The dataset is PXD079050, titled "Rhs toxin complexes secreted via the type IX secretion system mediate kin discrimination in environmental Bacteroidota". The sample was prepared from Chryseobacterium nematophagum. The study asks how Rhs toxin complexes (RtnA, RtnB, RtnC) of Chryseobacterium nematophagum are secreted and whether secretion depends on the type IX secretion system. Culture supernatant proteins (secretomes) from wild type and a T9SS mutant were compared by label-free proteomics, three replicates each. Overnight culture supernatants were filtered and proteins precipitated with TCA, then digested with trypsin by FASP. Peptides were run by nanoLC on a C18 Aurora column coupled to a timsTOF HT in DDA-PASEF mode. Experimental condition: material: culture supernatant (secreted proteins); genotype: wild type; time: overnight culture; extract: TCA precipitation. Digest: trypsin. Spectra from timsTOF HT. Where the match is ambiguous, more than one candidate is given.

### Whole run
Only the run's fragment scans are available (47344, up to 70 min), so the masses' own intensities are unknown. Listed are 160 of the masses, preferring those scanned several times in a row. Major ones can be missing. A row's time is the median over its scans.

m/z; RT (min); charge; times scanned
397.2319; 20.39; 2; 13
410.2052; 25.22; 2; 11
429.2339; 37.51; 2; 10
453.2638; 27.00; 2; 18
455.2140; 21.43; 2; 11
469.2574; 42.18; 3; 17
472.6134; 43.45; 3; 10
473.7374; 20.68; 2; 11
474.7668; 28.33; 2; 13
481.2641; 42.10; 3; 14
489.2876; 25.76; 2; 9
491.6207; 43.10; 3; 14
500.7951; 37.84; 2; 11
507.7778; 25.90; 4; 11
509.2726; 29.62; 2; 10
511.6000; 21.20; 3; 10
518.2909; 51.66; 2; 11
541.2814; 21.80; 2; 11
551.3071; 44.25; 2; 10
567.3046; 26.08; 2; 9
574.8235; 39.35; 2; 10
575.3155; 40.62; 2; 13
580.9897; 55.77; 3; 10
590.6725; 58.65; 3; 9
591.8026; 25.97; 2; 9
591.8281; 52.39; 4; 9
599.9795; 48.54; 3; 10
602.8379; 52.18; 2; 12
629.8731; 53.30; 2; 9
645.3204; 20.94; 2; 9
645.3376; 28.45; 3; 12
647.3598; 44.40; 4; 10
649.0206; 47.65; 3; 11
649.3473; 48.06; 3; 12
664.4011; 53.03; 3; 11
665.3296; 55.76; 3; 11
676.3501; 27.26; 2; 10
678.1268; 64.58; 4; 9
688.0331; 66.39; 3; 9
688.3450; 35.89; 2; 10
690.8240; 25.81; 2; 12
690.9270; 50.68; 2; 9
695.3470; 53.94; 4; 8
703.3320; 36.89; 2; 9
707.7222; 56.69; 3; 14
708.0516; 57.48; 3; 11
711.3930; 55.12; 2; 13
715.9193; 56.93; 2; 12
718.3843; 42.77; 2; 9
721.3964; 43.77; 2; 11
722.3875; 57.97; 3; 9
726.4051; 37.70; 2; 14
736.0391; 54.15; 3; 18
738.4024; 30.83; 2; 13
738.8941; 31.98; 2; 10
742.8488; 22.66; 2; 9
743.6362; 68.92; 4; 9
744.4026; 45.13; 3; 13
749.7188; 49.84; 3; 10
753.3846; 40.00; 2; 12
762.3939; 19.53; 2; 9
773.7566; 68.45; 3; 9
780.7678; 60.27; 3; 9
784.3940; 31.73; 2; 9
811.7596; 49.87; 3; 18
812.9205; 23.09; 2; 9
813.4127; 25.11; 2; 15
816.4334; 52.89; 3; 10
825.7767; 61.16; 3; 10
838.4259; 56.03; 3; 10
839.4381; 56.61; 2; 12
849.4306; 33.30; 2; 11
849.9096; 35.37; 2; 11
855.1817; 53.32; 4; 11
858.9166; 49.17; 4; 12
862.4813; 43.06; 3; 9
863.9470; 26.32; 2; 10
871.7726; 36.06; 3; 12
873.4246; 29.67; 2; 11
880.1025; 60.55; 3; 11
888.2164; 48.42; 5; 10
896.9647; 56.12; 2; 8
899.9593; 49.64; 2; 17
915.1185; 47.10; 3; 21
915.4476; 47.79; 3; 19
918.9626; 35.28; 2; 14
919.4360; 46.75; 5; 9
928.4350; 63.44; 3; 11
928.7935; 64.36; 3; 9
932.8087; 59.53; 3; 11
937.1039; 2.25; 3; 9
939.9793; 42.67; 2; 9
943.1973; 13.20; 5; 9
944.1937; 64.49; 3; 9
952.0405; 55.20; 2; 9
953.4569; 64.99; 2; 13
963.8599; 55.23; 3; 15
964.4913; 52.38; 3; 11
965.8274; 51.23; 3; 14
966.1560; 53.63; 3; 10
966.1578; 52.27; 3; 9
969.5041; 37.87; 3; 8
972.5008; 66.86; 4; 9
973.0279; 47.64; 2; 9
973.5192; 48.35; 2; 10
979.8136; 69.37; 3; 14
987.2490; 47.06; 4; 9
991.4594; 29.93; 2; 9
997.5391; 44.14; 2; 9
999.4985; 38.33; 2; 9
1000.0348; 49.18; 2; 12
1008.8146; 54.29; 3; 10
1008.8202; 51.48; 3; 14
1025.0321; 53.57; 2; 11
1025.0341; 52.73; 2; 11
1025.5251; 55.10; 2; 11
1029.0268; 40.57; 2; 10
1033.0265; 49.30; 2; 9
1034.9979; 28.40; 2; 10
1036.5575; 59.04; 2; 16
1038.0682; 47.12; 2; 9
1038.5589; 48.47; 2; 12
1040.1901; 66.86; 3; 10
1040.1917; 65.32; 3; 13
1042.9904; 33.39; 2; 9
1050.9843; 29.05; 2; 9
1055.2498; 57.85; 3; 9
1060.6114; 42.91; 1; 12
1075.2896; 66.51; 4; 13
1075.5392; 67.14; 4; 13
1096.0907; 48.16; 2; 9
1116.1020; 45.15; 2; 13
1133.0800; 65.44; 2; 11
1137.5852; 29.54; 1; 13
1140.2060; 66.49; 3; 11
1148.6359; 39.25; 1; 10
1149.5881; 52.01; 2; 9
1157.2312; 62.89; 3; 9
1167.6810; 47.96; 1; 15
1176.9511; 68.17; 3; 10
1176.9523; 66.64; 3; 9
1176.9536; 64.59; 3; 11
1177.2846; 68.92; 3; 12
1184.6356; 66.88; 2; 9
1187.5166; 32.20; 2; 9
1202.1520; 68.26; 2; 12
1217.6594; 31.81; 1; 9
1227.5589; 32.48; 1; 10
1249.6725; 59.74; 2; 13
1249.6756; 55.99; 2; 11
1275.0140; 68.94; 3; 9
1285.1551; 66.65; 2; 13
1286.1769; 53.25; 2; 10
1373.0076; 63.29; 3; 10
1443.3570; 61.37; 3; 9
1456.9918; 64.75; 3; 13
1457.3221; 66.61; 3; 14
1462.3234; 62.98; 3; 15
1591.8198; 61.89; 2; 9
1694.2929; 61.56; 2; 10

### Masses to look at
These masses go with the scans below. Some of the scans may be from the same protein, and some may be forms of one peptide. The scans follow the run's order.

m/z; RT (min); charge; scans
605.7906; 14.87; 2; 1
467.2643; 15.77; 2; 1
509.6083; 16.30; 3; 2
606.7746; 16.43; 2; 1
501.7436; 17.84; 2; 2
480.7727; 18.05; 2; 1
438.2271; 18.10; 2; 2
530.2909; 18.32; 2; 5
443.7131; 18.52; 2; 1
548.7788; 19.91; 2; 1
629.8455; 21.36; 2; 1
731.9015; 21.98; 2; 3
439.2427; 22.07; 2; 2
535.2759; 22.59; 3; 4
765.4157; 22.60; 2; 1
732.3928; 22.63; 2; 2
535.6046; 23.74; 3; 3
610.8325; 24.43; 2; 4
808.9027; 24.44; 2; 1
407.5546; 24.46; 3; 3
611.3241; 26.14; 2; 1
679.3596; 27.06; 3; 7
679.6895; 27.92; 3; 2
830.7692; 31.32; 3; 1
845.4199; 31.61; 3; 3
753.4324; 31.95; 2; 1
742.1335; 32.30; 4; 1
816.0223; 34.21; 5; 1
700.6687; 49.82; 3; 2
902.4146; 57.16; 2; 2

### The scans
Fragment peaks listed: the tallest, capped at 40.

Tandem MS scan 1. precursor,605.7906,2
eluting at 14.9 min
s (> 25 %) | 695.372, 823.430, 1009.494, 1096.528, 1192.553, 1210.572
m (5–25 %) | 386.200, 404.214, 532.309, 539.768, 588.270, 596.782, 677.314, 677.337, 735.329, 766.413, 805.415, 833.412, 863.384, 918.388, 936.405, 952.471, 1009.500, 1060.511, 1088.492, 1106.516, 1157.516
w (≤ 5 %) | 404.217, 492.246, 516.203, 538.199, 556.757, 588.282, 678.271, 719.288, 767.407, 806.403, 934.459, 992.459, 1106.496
Matched peaks: 404.214 is y3 | 532.309 is y4 | 695.372 is y5 | 766.413 is y6 | 823.430 is y7 | 952.471 is y8 | 1009.494 is y9 | 1096.528 is y10 | 516.203 is b6 | 936.405 is b9 | 386.200 is y3-H2O | 805.415 is y7-H2O | 806.403 is y7-NH3 | 934.459 is y8-H2O | 992.459 is y9-NH3 | 918.388 is b9-H2O | 596.782 is precursor-H2O 2+ | 1210.572 is precursor | 492.246 is int. AYKE
Possible identities:
* NSGEGAYKEQK, 99%

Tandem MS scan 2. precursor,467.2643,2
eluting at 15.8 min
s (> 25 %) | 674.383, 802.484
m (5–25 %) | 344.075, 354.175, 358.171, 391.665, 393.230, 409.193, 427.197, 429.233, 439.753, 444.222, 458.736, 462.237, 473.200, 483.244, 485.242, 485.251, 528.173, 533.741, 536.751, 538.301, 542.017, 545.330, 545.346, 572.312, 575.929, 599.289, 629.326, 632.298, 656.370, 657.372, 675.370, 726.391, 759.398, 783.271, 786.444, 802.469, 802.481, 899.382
Matched peaks: 545.346 is y4 | 674.383 is y5 | 802.481 is y6 | 759.398 is b6 | 656.370 is y5-H2O | 393.230 is y6-NH3 2+ | 485.242 is b4-NH3
Possible identities:
* MKELEKR, 99%

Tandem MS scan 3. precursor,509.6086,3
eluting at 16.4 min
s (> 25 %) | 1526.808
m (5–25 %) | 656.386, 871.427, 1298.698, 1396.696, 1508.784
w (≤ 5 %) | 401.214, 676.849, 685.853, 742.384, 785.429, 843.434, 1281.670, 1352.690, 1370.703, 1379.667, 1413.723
Matched peaks: 401.214 is y3 | 656.386 is y5 | 785.429 is y6 | 1298.698 is y10 | 1413.723 is y11 | 742.384 is b6 | 871.427 is b7 | 1352.690 is b11 | 676.849 is b11 2+ | 1281.670 is y10-NH3 | 1396.696 is y11-NH3 | 843.434 is a7 | 1526.808 is precursor
Possible identities:
* LDNKRN(+0.98)EVRPER, 85%
* LDN(+0.98)KRNEVRPER, 15%

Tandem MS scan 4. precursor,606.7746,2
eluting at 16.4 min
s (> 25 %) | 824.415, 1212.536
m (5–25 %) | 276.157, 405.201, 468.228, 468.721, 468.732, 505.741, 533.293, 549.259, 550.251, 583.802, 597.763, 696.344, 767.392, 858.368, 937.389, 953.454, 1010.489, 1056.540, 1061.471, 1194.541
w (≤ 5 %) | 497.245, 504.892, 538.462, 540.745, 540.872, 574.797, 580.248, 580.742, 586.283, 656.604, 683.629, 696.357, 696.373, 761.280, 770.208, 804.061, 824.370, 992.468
Matched peaks: 276.157 is y2 | 405.201 is y3 | 533.293 is y4 | 696.357 is y5 | 767.392 is y6 | 824.415 is y7 | 953.454 is y8 | 1010.489 is y9 | 505.741 is y9 2+ | 549.259 is y10 2+ | 937.389 is b9 | 468.228 is y8-H2O 2+ | 468.721 is y8-NH3 2+ | 992.468 is y9-H2O | 540.745 is y10-NH3 2+ | 597.763 is precursor-H2O 2+ | 1212.536 is precursor | 550.251 is int. YKEQ(+0.98) | 468.732 is y8-H2O 2+ 13C
Possible identities:
* N(+0.98)SGEGAYKEQ(+0.98)K, 98%

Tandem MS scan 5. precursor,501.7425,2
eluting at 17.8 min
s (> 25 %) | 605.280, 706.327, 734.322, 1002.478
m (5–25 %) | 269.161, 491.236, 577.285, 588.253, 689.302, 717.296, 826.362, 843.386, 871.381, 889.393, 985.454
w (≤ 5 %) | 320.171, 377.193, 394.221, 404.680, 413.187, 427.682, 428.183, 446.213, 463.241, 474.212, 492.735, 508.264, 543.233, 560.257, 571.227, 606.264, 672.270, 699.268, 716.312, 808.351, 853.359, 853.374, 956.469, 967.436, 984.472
Matched peaks: 269.161 is y2 | 320.171 is b2 | 377.193 is b3 | 491.236 is b4 | 605.280 is b5 | 734.322 is b6 | 871.381 is b7 | 474.212 is b4-NH3 | 588.253 is b5-NH3 | 716.312 is b6-H2O | 717.296 is b6-NH3 | 853.374 is b7-H2O | 427.682 is b7-NH3 2+ | 463.241 is a4 | 577.285 is a5 | 706.327 is a6 | 843.386 is a7 | 492.735 is precursor-H2O 2+ | 1002.478 is precursor
Possible identities:
* RYGNNEHI, 99%

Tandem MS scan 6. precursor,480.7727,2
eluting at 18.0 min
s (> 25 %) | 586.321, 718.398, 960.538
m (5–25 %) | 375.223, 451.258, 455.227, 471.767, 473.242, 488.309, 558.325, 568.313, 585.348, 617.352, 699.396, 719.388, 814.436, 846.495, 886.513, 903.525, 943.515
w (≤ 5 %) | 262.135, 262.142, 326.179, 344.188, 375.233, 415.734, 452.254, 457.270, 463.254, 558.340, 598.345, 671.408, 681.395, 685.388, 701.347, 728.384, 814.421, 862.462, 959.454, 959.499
Matched peaks: 262.142 is y2 | 375.223 is y3 | 488.309 is y4 | 617.352 is y5 | 718.398 is y6 | 846.495 is y7 | 903.525 is y8 | 452.254 is y8 2+ | 344.188 is b4 | 473.242 is b5 | 586.321 is b6 | 699.396 is b7 | 814.436 is b8 | 326.179 is b4-H2O | 455.227 is b5-H2O | 568.313 is b6-H2O | 681.395 is b7-H2O | 558.325 is a6 | 671.408 is a7 | 471.767 is precursor-H2O 2+ | 960.538 is precursor
Possible identities:
* GGKTEIIDK, 99%

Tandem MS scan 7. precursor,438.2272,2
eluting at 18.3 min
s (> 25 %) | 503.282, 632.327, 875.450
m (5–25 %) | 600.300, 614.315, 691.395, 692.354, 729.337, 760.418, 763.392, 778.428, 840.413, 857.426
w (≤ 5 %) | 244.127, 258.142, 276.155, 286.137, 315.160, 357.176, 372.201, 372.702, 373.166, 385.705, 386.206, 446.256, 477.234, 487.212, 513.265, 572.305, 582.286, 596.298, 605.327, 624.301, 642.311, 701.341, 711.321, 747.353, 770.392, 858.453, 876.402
Matched peaks: 276.155 is y2 | 446.256 is y4 | 503.282 is y5 | 632.327 is y6 | 760.418 is y7 | 244.127 is b2 | 373.166 is b3 | 487.212 is b5 | 600.300 is b6 | 729.337 is b7 | 258.142 is y2-H2O | 614.315 is y6-H2O | 372.201 is y7-NH3 2+ | 582.286 is b6-H2O | 711.321 is b7-H2O | 572.305 is a6 | 701.341 is a7 | 357.176 is int. EGGL
Possible identities:
* DKEGGLEK, 99%

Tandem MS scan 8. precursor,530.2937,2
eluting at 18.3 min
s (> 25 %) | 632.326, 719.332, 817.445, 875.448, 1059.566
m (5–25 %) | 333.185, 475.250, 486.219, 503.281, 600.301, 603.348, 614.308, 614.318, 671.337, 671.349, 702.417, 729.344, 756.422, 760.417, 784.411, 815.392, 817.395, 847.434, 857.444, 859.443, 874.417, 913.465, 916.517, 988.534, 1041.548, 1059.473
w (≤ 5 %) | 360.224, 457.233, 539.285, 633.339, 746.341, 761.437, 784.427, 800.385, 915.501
Compared with scan 7, this peptide measures about 184.13 Da heavier. Recurring here: scan 7's y5, y6 and y7. Moved by the same mass: scan 7's b5 to 671.337 (b7 here), b6 to 784.427 (b8 here), b7 to 913.465 (b9 here).
Matched peaks: 503.281 is y5 | 632.326 is y6 | 760.417 is y7 | 875.448 is y8 | 988.534 is y9 | 614.318 is b6 | 671.337 is b7 | 784.427 is b8 | 913.465 is b9 | 457.233 is b9 2+ | 857.444 is y8-H2O | 539.285 is b5-H2O | 756.422 is a8 | 1059.566 is precursor
Possible identities:
* AIDKEGGLEK, 99%

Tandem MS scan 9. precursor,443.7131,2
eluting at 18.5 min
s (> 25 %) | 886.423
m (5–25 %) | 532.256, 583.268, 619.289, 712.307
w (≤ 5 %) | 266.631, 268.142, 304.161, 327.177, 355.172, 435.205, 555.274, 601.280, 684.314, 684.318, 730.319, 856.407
Matched peaks: 304.161 is y2 | 435.205 is y3 | 532.256 is y4 | 266.631 is y4 2+ | 619.289 is y5 | 268.142 is b2 | 355.172 is b3 | 583.268 is b5 | 712.307 is b6 | 601.280 is y5-H2O | 327.177 is a3 | 555.274 is a5 | 684.314 is a6 | 886.423 is precursor
Possible identities:
* (-17.03)-QRSPMER, 99%

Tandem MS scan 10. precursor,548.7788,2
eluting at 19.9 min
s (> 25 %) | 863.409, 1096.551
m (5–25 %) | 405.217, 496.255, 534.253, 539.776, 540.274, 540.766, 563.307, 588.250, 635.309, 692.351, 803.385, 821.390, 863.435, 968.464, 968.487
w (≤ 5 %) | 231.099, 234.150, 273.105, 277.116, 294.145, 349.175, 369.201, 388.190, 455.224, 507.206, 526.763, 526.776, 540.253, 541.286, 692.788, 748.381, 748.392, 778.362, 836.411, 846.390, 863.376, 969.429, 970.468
Matched peaks: 234.150 is y2 | 349.175 is y3 | 563.307 is y5 | 692.351 is y6 | 821.390 is y7 | 968.464 is y8 | 405.217 is b3 | 534.253 is b4 | 635.309 is b5 | 748.392 is b6 | 803.385 is y7-H2O | 388.190 is b3-NH3 | 846.390 is b7-NH3 | 539.776 is precursor-H2O 2+ | 540.274 is precursor-NH3 2+ | 231.099 is int. ET
Possible identities:
* KFEETIDSK, 99%

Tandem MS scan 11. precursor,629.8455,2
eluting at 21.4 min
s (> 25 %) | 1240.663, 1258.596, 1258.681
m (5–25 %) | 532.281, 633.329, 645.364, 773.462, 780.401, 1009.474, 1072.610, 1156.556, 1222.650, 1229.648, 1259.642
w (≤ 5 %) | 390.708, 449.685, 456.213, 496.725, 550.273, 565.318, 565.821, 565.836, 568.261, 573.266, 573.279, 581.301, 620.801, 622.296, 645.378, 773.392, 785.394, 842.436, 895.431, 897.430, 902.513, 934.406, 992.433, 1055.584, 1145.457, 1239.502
Matched peaks: 532.281 is y4 | 645.364 is y5 | 773.462 is y6 | 902.513 is y7 | 1072.610 is y9 | 565.318 is y10 2+ | 842.436 is b8 | 1055.584 is y9-NH3 | 1258.681 is precursor | 565.821 is y10 2+ 13C
Possible identities:
* EGGLEKLDNKR, 90%

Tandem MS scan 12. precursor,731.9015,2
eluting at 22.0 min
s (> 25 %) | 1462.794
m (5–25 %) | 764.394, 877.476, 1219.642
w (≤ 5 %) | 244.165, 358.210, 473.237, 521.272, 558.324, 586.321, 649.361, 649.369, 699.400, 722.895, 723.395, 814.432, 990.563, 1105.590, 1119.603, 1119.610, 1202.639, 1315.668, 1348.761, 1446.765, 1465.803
Compared with scan 6, this peptide measures about 502.26 Da heavier. Shared peaks include scan 6's b5, b6, b7 and b8. Shifted by that mass: scan 6's y2 to 764.394 (y6 here), y3 to 877.476 (y7 here), y4 to 990.563 (y8 here), y5 to 1119.603 (y9 here), y7 to 1348.761 (y11 here).
Matched peaks: 244.165 is y2 | 358.210 is y3 | 521.272 is y4 | 649.369 is y5 | 764.394 is y6 | 877.476 is y7 | 990.563 is y8 | 1119.603 is y9 | 1348.761 is y11 | 473.237 is b5 | 586.321 is b6 | 699.400 is b7 | 814.432 is b8 | 1105.590 is b10 | 1219.642 is b11 | 1202.639 is y10-H2O | 558.324 is a6 | 722.895 is precursor-H2O 2+ | 723.395 is precursor-NH3 2+ | 1462.794 is precursor
Possible identities:
* GGKTEIIDKYNPK, 99%

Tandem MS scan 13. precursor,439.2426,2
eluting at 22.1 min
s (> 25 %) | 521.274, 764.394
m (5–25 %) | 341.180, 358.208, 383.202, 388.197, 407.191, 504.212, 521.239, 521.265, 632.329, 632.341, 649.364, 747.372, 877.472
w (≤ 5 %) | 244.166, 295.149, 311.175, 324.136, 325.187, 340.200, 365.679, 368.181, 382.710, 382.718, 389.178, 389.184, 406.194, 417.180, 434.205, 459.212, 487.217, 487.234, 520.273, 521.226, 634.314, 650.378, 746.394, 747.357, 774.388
Against scan 12, this peptide measures about 585.32 Da lighter. Shared peaks include scan 12's y2, y3, y4, y5 and y6. Shifted by that mass: that scan's b10 to 520.273 (b4 here), b11 to 634.314 (b5 here).
Matched peaks: 244.166 is y2 | 358.208 is y3 | 521.274 is y4 | 649.364 is y5 | 325.187 is y5 2+ | 764.394 is y6 | 520.273 is b4 | 634.314 is b5 | 340.200 is y3-H2O | 341.180 is y3-NH3 | 632.341 is y5-NH3 | 746.394 is y6-H2O | 747.372 is y6-NH3 | 877.472 is precursor | 407.191 is int. DKY | 521.239 is int. DKYN
Possible identities:
* IDKYNPK, 99%

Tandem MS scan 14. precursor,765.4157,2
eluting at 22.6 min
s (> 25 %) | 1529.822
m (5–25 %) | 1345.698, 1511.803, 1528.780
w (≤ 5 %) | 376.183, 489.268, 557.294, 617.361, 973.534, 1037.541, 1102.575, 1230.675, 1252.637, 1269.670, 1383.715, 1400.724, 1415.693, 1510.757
Against scan 8, this peptide measures about 470.24 Da heavier. Shifted by that mass: scan 8's b9 to 1383.715 (b13 here), y5 to 973.534 (y9 here), y6 to 1102.575 (y10 here), y7 to 1230.675 (y11 here), y8 to 1345.698 (y12 here).
Matched peaks: 376.183 is y3 | 489.268 is y4 | 617.361 is y5 | 973.534 is y9 | 1102.575 is y10 | 1230.675 is y11 | 1345.698 is y12 | 557.294 is b5 | 1269.670 is b12 | 1383.715 is b13 | 1252.637 is b12-NH3 | 1529.822 is precursor
Possible identities:
* AIDKEGGLEKLDNK, 99%

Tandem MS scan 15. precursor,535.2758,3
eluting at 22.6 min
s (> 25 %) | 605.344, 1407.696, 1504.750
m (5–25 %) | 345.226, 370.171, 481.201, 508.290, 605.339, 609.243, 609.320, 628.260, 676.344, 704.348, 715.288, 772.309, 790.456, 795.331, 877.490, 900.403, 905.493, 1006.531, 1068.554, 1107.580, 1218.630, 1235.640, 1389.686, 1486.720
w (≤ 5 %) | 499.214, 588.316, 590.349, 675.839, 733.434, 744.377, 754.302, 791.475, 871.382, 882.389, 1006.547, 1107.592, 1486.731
Matched peaks: 345.226 is y3 | 508.290 is y4 | 605.339 is y5 | 733.434 is y6 | 790.456 is y7 | 877.490 is y8 | 1006.531 is y9 | 1107.580 is y10 | 1235.640 is y11 | 675.839 is y12 2+ | 1407.696 is y13 | 704.348 is y13 2+ | 1504.750 is y14 | 871.382 is b9 | 588.316 is y5-NH3 | 1218.630 is y11-NH3 | 609.320 is y11-H2O 2+ | 1389.686 is y13-H2O | 1486.731 is y14-H2O | 499.214 is int. PGDQT | 628.260 is int. PGDQTE | 676.344 is y12 2+ 13C
Possible identities:
* VPGDQTESGKPYIGR, 99%

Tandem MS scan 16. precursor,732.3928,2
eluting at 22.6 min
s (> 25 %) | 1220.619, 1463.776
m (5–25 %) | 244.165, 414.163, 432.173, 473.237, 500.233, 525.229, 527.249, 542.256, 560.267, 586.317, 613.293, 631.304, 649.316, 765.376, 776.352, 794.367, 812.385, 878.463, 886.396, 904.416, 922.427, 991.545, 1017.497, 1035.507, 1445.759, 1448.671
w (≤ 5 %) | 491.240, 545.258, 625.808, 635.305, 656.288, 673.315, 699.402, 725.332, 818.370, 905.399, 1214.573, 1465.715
Relative to scan 12, this peptide measures about 0.98 Da heavier. Shared peaks include scan 12's b5, b6, b7 and y2. Shifted by that mass: scan 12's b11 to 1220.619, y6 to 765.376, y7 to 878.463, y8 to 991.545.
Matched peaks: 244.165 is y2 | 765.376 is y6 | 878.463 is y7 | 991.545 is y8 | 473.237 is b5 | 586.317 is b6 | 699.402 is b7 | 1220.619 is b11 | 1463.776 is precursor
Possible identities:
* GGKTEIIDKYN(+0.98)PK, 60%

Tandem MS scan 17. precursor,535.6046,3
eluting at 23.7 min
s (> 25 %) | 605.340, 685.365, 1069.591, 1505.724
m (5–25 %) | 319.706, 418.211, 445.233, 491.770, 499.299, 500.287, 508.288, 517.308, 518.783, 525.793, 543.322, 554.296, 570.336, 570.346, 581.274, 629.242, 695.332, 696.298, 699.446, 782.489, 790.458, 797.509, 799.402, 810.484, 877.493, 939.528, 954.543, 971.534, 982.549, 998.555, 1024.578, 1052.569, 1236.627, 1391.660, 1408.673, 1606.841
Relative to scan 15, the neutral mass is about 0.99 Da heavier. The peaks in common include that scan's y4, y5, y7 and y8. Shifted by that mass: scan 15's y11 to 1236.627, y13 to 1408.673, y14 to 1505.724.
Matched peaks: 508.288 is y4 | 605.340 is y5 | 790.458 is y7 | 877.493 is y8 | 554.296 is y10 2+ | 1236.627 is y11 | 1408.673 is y13 | 1505.724 is y14 | 1391.660 is y13-NH3 | 629.242 is int. PGDQ(+0.98)TE
Possible identities:
* VPGDQ(+0.98)TESGKPYIGR, 95%

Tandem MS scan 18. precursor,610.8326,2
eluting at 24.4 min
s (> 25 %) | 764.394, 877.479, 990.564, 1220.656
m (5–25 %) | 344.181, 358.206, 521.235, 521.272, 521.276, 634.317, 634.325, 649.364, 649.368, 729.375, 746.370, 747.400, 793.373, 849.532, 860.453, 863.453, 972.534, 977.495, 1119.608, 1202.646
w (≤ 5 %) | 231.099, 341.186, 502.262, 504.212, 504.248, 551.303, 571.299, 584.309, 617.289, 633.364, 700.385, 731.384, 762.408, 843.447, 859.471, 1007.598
Against scan 12, this peptide measures about 242.14 Da lighter. Shared peaks include scan 12's y3, y4, y5, y6, y7, y8 and y9. Shifted by that mass: scan 12's b5 to 231.099 (b2 here), b6 to 344.181 (b3 here), b10 to 863.453 (b7 here), b11 to 977.495 (b8 here).
Matched peaks: 358.206 is y3 | 521.272 is y4 | 649.368 is y5 | 764.394 is y6 | 877.479 is y7 | 990.564 is y8 | 1119.608 is y9 | 231.099 is b2 | 344.181 is b3 | 700.385 is b6 | 863.453 is b7 | 977.495 is b8 | 341.186 is y3-NH3 | 504.248 is y4-NH3 | 859.471 is y7-H2O | 860.453 is y7-NH3 | 551.303 is y9-H2O 2+ | 1220.656 is precursor | 521.235 is int. DKYN
Possible identities:
* TEIIDKYNPK, 99%

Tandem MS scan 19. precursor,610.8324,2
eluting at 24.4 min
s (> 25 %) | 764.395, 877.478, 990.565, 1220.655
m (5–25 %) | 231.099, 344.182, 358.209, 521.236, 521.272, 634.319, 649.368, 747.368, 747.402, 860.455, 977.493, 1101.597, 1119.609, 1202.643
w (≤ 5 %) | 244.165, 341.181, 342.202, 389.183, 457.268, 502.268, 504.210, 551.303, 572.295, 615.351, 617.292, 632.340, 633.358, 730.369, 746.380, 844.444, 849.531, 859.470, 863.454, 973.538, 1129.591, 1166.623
Same precursor as scan 18 and at about the same time. The peaks in common include that scan's b8, y3, y4, y5, y6, y7, y8 and y9.
Matched peaks: 244.165 is y2 | 358.209 is y3 | 521.272 is y4 | 649.368 is y5 | 764.395 is y6 | 877.478 is y7 | 990.565 is y8 | 1119.609 is y9 | 231.099 is b2 | 344.182 is b3 | 457.268 is b4 | 572.295 is b5 | 863.454 is b7 | 977.493 is b8 | 341.181 is y3-NH3 | 632.340 is y5-NH3 | 746.380 is y6-H2O | 747.368 is y6-NH3 | 859.470 is y7-H2O | 860.455 is y7-NH3 | 973.538 is y8-NH3 | 1101.597 is y9-H2O | 551.303 is y9-H2O 2+ | 1220.655 is precursor | 342.202 is int. IID | 521.236 is int. DKYN
Possible identities:
* TEIIDKYNPK, 99%

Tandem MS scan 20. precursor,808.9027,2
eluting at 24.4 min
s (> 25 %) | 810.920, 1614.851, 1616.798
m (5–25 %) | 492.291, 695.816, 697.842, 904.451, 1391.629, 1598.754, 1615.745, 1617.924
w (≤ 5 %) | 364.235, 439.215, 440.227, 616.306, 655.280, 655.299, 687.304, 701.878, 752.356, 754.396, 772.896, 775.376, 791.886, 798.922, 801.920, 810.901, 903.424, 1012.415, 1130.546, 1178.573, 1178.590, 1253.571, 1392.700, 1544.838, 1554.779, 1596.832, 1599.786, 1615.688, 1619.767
Matched peaks: 439.215 is y3 | 655.299 is y5 | 1012.415 is y8 | 1253.571 is y10 | 695.816 is y11 2+ | 752.356 is y12 2+ | 364.235 is b3 | 492.291 is b4 | 1178.573 is b10 | 687.304 is y11-NH3 2+ | 1616.798 is precursor
Possible identities:
* ILHQLNNETDYEK, 90%

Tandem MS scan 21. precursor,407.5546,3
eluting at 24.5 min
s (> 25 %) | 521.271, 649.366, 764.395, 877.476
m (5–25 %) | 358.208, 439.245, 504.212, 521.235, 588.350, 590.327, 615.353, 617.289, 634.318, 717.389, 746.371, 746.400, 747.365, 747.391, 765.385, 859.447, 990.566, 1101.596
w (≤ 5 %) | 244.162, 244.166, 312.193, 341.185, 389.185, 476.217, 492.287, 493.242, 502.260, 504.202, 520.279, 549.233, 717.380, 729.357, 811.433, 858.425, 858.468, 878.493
Same neutral mass as scan 19, at another charge and at about the same time. Recurring here: that scan's y2, y3, y4, y5, y6, y7 and y8.
Matched peaks: 244.166 is y2 | 358.208 is y3 | 521.271 is y4 | 649.366 is y5 | 764.395 is y6 | 877.476 is y7 | 439.245 is y7 2+ | 990.566 is y8 | 341.185 is y3-NH3 | 747.365 is y6-NH3 | 1101.596 is y9-H2O | 520.279 is int. IDKY | 521.235 is int. DKYN
Possible identities:
* TEIIDKYNPK, 99%

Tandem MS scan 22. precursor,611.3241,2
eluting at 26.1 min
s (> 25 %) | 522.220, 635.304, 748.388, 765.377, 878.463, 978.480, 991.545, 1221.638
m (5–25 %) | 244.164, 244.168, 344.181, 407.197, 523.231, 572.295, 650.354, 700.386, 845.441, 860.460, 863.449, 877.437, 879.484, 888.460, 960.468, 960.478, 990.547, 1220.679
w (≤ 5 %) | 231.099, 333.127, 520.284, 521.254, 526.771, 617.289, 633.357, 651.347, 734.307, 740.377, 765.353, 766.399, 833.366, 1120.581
Compared with scan 18, this peptide measures about 0.98 Da heavier. Recurring here: scan 18's b2, b3, b6 and b7. Moved by the same mass: that scan's b8 to 978.480, y5 to 650.354, y6 to 765.377, y7 to 878.463, y8 to 991.545.
Matched peaks: 244.164 is y2 | 650.354 is y5 | 765.377 is y6 | 878.463 is y7 | 991.545 is y8 | 1120.581 is y9 | 231.099 is b2 | 344.181 is b3 | 572.295 is b5 | 700.386 is b6 | 863.449 is b7 | 978.480 is b8 | 860.460 is y7-H2O | 845.441 is b7-H2O | 960.468 is b8-H2O | 1221.638 is precursor | 522.220 is int. DKYN(+0.98)
Possible identities:
* TEIIDKYN(+0.98)PK, 99%

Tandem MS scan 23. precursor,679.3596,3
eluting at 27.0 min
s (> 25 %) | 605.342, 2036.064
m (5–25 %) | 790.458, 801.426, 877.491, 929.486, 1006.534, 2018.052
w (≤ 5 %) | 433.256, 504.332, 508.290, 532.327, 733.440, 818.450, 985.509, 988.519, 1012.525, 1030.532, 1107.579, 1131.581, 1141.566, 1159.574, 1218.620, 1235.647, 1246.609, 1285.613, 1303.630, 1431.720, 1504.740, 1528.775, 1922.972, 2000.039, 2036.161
Relative to scan 15, this peptide measures about 432.25 Da heavier. Shared peaks include scan 15's y5, y6, y7, y8, y9, y10, y11 and y14. Moved by the same mass: that scan's b9 to 1303.630 (b12 here).
Matched peaks: 508.290 is y4 | 605.342 is y5 | 733.440 is y6 | 790.458 is y7 | 877.491 is y8 | 1006.534 is y9 | 1107.579 is y10 | 1235.647 is y11 | 1504.740 is y14 | 1922.972 is y17 | 433.256 is b3 | 532.327 is b4 | 801.426 is b7 | 929.486 is b8 | 1030.532 is b9 | 1159.574 is b10 | 1246.609 is b11 | 1303.630 is b12 | 1431.720 is b13 | 1528.775 is b14 | 988.519 is y9-H2O | 1218.620 is y11-NH3 | 1012.525 is b9-H2O | 1141.566 is b10-H2O | 1285.613 is b12-H2O | 504.332 is a4 | 1131.581 is a10 | 2036.064 is precursor
Possible identities:
* IYRVPGDQTESGKPYIGR, 99%

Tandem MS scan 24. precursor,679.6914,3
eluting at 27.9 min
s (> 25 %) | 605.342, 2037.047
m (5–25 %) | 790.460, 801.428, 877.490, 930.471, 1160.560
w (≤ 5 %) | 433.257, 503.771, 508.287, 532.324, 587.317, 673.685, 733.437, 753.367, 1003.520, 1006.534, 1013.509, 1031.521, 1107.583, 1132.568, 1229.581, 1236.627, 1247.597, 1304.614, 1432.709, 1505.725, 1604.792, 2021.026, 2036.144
Relative to scan 23, the neutral mass is about 1.00 Da heavier. Shared peaks include scan 23's b7, y4, y5, y6, y7, y8, y9 and y10. Shifted by that mass: that scan's b8 to 930.471, b9 to 1031.521, b10 to 1160.560, b11 to 1247.597, b12 to 1304.614.
Matched peaks: 508.287 is y4 | 605.342 is y5 | 733.437 is y6 | 790.460 is y7 | 877.490 is y8 | 1006.534 is y9 | 503.771 is y9 2+ | 1107.583 is y10 | 1236.627 is y11 | 1505.725 is y14 | 753.367 is y14 2+ | 1604.792 is y15 | 433.257 is b3 | 532.324 is b4 | 801.428 is b7 | 930.471 is b8 | 1031.521 is b9 | 1160.560 is b10 | 1247.597 is b11 | 1304.614 is b12 | 1432.709 is b13 | 1013.509 is b9-H2O | 1229.581 is b11-H2O | 1003.520 is a9 | 1132.568 is a10 | 673.685 is precursor-H2O 3+ | 2037.047 is precursor
Possible identities:
* IYRVPGDQ(+0.98)TESGKPYIGR, 99%

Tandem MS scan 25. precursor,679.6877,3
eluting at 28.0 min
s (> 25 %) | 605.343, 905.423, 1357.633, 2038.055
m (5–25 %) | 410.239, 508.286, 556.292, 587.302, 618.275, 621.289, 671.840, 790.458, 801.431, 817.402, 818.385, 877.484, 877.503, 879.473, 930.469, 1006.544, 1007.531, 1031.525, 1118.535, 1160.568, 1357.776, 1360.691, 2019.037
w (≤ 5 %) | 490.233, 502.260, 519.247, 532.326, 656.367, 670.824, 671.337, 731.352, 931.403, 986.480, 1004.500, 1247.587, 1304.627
Same precursor as scan 24 and at about the same time. Shared peaks include that scan's b10, b11, b12, y4, y5, y7, y8 and y9.
Matched peaks: 508.286 is y4 | 605.343 is y5 | 790.458 is y7 | 877.484 is y8 | 1006.544 is y9 | 532.326 is b4 | 801.431 is b7 | 930.469 is b8 | 1031.525 is b9 | 1160.568 is b10 | 1247.587 is b11 | 1304.627 is b12
Possible identities:
* IYRVPGDQ(+0.98)TESGKPYIGR, 99%

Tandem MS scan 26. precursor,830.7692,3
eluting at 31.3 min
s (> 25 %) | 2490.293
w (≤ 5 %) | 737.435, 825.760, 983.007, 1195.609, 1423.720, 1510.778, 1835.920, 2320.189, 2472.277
Matched peaks: 737.435 is y6 | 1195.609 is y10 | 1423.720 is y12 | 1835.920 is y16 | 2320.189 is y20 | 1510.778 is b14 | 2490.293 is precursor
Possible identities:
* AVENIKPESVVENTNETGKIYR, 90%

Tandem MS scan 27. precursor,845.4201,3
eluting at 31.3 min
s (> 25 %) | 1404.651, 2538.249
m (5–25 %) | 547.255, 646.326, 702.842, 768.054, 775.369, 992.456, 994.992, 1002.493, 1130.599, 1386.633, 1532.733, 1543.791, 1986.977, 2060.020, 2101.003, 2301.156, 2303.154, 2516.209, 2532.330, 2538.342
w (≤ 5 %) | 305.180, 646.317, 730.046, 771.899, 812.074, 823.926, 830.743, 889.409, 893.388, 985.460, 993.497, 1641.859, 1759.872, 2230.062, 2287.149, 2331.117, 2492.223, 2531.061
Matched peaks: 305.180 is y3 | 893.388 is y8 | 992.456 is y9 | 1404.651 is y13 | 1532.733 is y14 | 1759.872 is y16 | 768.054 is y21 3+ | 547.255 is b5 | 646.326 is b6 | 775.369 is b7 | 889.409 is b8 | 1002.493 is b9 | 1130.599 is b10 | 771.899 is b14 2+ | 1641.859 is b15 | 993.497 is b18 2+ | 2101.003 is b19 | 2230.062 is b20 | 2331.117 is b21 | 1386.633 is y13-H2O | 985.460 is b9-NH3
Possible identities:
* TMDKAVENIKPESVVENTN(+0.98)ETGK, 85%
* TMDKAVENIKPESVVEN(+0.98)TNETGK, 10%

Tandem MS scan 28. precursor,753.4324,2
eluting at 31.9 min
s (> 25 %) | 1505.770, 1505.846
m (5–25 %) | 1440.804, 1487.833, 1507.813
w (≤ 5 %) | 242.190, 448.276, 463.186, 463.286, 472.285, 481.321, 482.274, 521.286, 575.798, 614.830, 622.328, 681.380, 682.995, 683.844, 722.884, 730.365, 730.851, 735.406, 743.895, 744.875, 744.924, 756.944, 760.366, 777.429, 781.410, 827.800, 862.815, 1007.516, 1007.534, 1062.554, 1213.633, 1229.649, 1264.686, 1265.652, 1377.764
Matched peaks: 448.276 is y4 | 777.429 is y7 | 1007.534 is y9 | 1264.686 is y12 | 1377.764 is y13 | 242.190 is b2 | 472.285 is b9 2+ | 481.321 is b5-H2O | 521.286 is b10-NH3 2+ | 1229.649 is b12-NH3 | 614.830 is b12-H2O 2+ | 744.924 is precursor-NH3 2+
Possible identities:
* KLGTVTEITDSTIK, 90%

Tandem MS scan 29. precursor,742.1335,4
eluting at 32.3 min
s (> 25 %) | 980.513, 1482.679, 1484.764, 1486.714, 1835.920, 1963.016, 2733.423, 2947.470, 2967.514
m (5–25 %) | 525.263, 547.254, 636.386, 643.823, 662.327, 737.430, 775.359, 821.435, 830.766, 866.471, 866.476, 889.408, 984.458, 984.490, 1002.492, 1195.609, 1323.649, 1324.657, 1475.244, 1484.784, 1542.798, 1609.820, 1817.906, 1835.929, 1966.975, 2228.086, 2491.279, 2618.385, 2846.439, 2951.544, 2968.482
Against scan 26, this peptide measures about 475.22 Da heavier. Recurring here: scan 26's y6, y10 and y16.
Matched peaks: 636.386 is y5 | 737.430 is y6 | 866.471 is y7 | 980.513 is y8 | 1195.609 is y10 | 1324.657 is y11 | 1609.820 is y14 | 1835.920 is y16 | 830.766 is y22 3+ | 2618.385 is y23 | 2733.423 is y24 | 547.254 is b5 | 775.359 is b7 | 889.408 is b8 | 1002.492 is b9 | 1542.798 is b14 | 821.435 is b15 2+ | 1817.906 is y16-H2O | 2846.439 is y25-H2O | 984.490 is b9-H2O
Possible identities:
* TMDKAVENIKPESVVENTNETGKIYR, 99%

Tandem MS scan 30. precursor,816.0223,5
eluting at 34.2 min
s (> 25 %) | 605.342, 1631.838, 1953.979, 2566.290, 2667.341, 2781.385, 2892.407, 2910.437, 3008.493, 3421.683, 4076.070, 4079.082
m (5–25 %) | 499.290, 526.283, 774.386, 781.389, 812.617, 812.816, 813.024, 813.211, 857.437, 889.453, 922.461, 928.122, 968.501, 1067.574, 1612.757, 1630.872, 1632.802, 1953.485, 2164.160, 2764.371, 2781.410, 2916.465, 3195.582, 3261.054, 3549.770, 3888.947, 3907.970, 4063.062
Matched peaks: 605.342 is y5 | 2164.160 is y19 | 2566.290 is y23 | 2667.341 is y24 | 2781.385 is y25 | 2910.437 is y26 | 3195.582 is y29 | 3421.683 is y31 | 3549.770 is y32 | 1953.485 is y35 2+ | 968.501 is b9 | 1067.574 is b10 | 2764.371 is y25-NH3 | 2892.407 is y26-H2O | 3888.947 is y35-NH3 | 812.617 is precursor-NH3 5+ | 4076.070 is precursor | 812.816 is precursor-NH3 5+ 13C | 813.024 is precursor-NH3 5+ 13C2 | 1953.979 is y35 2+ 13C
Possible identities:
* AVENIKPESVVENTN(+0.98)ETGKIYRVPGDQTESGKPYIGR, 20%
* AVENIKPESVVENTNETGKIYRVPGDQ(+0.98)TESGKPYIGR, 10%

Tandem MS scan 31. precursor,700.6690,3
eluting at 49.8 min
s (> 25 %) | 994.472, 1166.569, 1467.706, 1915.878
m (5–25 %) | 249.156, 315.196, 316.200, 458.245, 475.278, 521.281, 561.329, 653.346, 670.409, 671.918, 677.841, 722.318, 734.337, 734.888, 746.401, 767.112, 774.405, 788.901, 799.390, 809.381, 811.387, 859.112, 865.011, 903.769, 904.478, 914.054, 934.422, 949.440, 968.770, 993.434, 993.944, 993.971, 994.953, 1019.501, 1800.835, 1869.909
Matched peaks: 315.196 is y3 | 746.401 is y7 | 904.478 is y9 | 1019.501 is y10 | 1166.569 is y11 | 1467.706 is y14 | 1800.835 is y16 | 1915.878 is y17 | 993.971 is y18 2+ | 934.422 is b8 | 949.440 is y17-H2O 2+ | 994.472 is y18 2+ 13C
Possible identities:
* IAN(+0.98)WFDSVFDSASESKAPK, 90%

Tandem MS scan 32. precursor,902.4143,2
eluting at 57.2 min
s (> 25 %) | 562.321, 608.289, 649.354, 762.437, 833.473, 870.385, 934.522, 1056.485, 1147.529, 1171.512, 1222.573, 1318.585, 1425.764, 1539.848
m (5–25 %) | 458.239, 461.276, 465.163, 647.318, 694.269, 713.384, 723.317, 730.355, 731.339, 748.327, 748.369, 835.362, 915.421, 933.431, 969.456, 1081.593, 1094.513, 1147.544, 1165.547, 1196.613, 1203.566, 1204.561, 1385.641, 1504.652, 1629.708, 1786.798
Against scan 31, the neutral mass is about 296.17 Da lighter. Shifted by that mass: scan 31's y10 to 723.317 (y7 here), y11 to 870.385 (y8 here), y14 to 1171.512 (y11 here), y16 to 1504.652 (y13 here).
Matched peaks: 608.289 is y6 | 723.317 is y7 | 870.385 is y8 | 969.456 is y9 | 1056.485 is y10 | 1171.512 is y11 | 1318.585 is y12 | 1504.652 is y13 | 748.327 is b6 | 835.362 is b7
Possible identities:
* IAN(+0.98)WFDSVFDSASESK, 70%
* IANWFDSVFDSASESK at M+1, 25%

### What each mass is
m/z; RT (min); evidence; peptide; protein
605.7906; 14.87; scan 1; NSGEGAYKEQK; RHS repeat-associated core domain-containing protein (A0A3M7L9P9)
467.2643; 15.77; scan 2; MKELEKR; RHS repeat-associated core domain-containing protein (A0A3M7L9P9)
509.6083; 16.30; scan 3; LDNKRN(+0.98)EVRPER (site uncertain); RHS repeat-associated core domain-containing protein (A0A3M7L9P9)
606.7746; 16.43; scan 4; N(+0.98)SGEGAYKEQ(+0.98)K; RHS repeat-associated core domain-containing protein (A0A3M7L9P9)
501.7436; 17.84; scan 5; RYGNNEHI; RHS repeat-associated core domain-containing protein (A0A3M7L9P9)
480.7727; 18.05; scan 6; GGKTEIIDK; RHS repeat-associated core domain-containing protein (A0A3M7L9P9)
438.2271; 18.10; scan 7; DKEGGLEK; RHS repeat-associated core domain-containing protein (A0A3M7L9P9)
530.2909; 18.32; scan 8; AIDKEGGLEK; RHS repeat-associated core domain-containing protein (A0A3M7L9P9)
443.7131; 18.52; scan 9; (-17.03)-QRSPMER; RHS repeat-associated core domain-containing protein (A0A3M7L9P9)
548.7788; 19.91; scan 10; KFEETIDSK; 3-phosphoshikimate 1-carboxyvinyltransferase (A0A3M7L8B6)
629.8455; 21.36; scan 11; EGGLEKLDNKR; RHS repeat-associated core domain-containing protein (A0A3M7L9P9)
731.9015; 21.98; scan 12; GGKTEIIDKYNPK; RHS repeat-associated core domain-containing protein (A0A3M7L9P9)
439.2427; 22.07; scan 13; IDKYNPK; RHS repeat-associated core domain-containing protein (A0A3M7L9P9)
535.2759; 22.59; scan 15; VPGDQTESGKPYIGR; RHS repeat-associated core domain-containing protein (A0A3M7L9P9)
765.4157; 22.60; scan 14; AIDKEGGLEKLDNK; RHS repeat-associated core domain-containing protein (A0A3M7L9P9)
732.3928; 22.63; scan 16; GGKTEIIDKYN(+0.98)PK (uncertain); RHS repeat-associated core domain-containing protein (A0A3M7L9P9), if the peptide is right
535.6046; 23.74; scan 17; VPGDQ(+0.98)TESGKPYIGR; RHS repeat-associated core domain-containing protein (A0A3M7L9P9)
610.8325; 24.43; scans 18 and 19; TEIIDKYNPK; RHS repeat-associated core domain-containing protein (A0A3M7L9P9)
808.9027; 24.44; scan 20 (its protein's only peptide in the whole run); ILHQLNNETDYEK; ABC transporter ATP-binding protein (A0A3M7L7G2) (rests on one peptide)
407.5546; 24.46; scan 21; TEIIDKYNPK; RHS repeat-associated core domain-containing protein (A0A3M7L9P9)
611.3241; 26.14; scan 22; TEIIDKYN(+0.98)PK; RHS repeat-associated core domain-containing protein (A0A3M7L9P9)
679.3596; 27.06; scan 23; IYRVPGDQTESGKPYIGR; RHS repeat-associated core domain-containing protein (A0A3M7L9P9)
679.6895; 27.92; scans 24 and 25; IYRVPGDQ(+0.98)TESGKPYIGR; RHS repeat-associated core domain-containing protein (A0A3M7L9P9)
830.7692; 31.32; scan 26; AVENIKPESVVENTNETGKIYR; RHS repeat-associated core domain-containing protein (A0A3M7L9P9)
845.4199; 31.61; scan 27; TMDKAVENIKPESVVENTN(+0.98)ETGK (site uncertain); RHS repeat-associated core domain-containing protein (A0A3M7L9P9)
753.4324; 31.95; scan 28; KLGTVTEITDSTIK; 3-phosphoshikimate 1-carboxyvinyltransferase (A0A3M7L8B6)
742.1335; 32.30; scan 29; TMDKAVENIKPESVVENTNETGKIYR; RHS repeat-associated core domain-containing protein (A0A3M7L9P9)
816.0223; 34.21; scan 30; AVENIKPESVVENTN(+0.98)ETGKIYRVPGDQTESGKPYIGR (only a guess); RHS repeat-associated core domain-containing protein (A0A3M7L9P9), if the peptide is right
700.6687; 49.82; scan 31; IAN(+0.98)WFDSVFDSASESKAPK; RHS repeat-associated core domain-containing protein (A0A3M7L9P9)
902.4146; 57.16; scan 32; IAN(+0.98)WFDSVFDSASESK (uncertain); RHS repeat-associated core domain-containing protein (A0A3M7L9P9)

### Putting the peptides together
- Scans 1, 2, 3, 4, 5, 6, 7, 8, 9, 11, 12, 13, 14, 15, 17, 18, 19, 21, 22, 23, 24, 25, 26, 27, 29, 31 and 32: 20 peptides of RHS repeat-associated core domain-containing protein (D1632_15395, A0A3M7L9P9). These scans cover residues 959-1018, 1021-1027 and 1038-1097 of its 1097 residues. Scans 16 and 30 may belong here too.
- Scans 10 and 28: 2 peptides of 3-phosphoshikimate 1-carboxyvinyltransferase (D1632_18055, A0A3M7L8B6). These scans cover residues 199-207 and 333-346 of its 408 residues.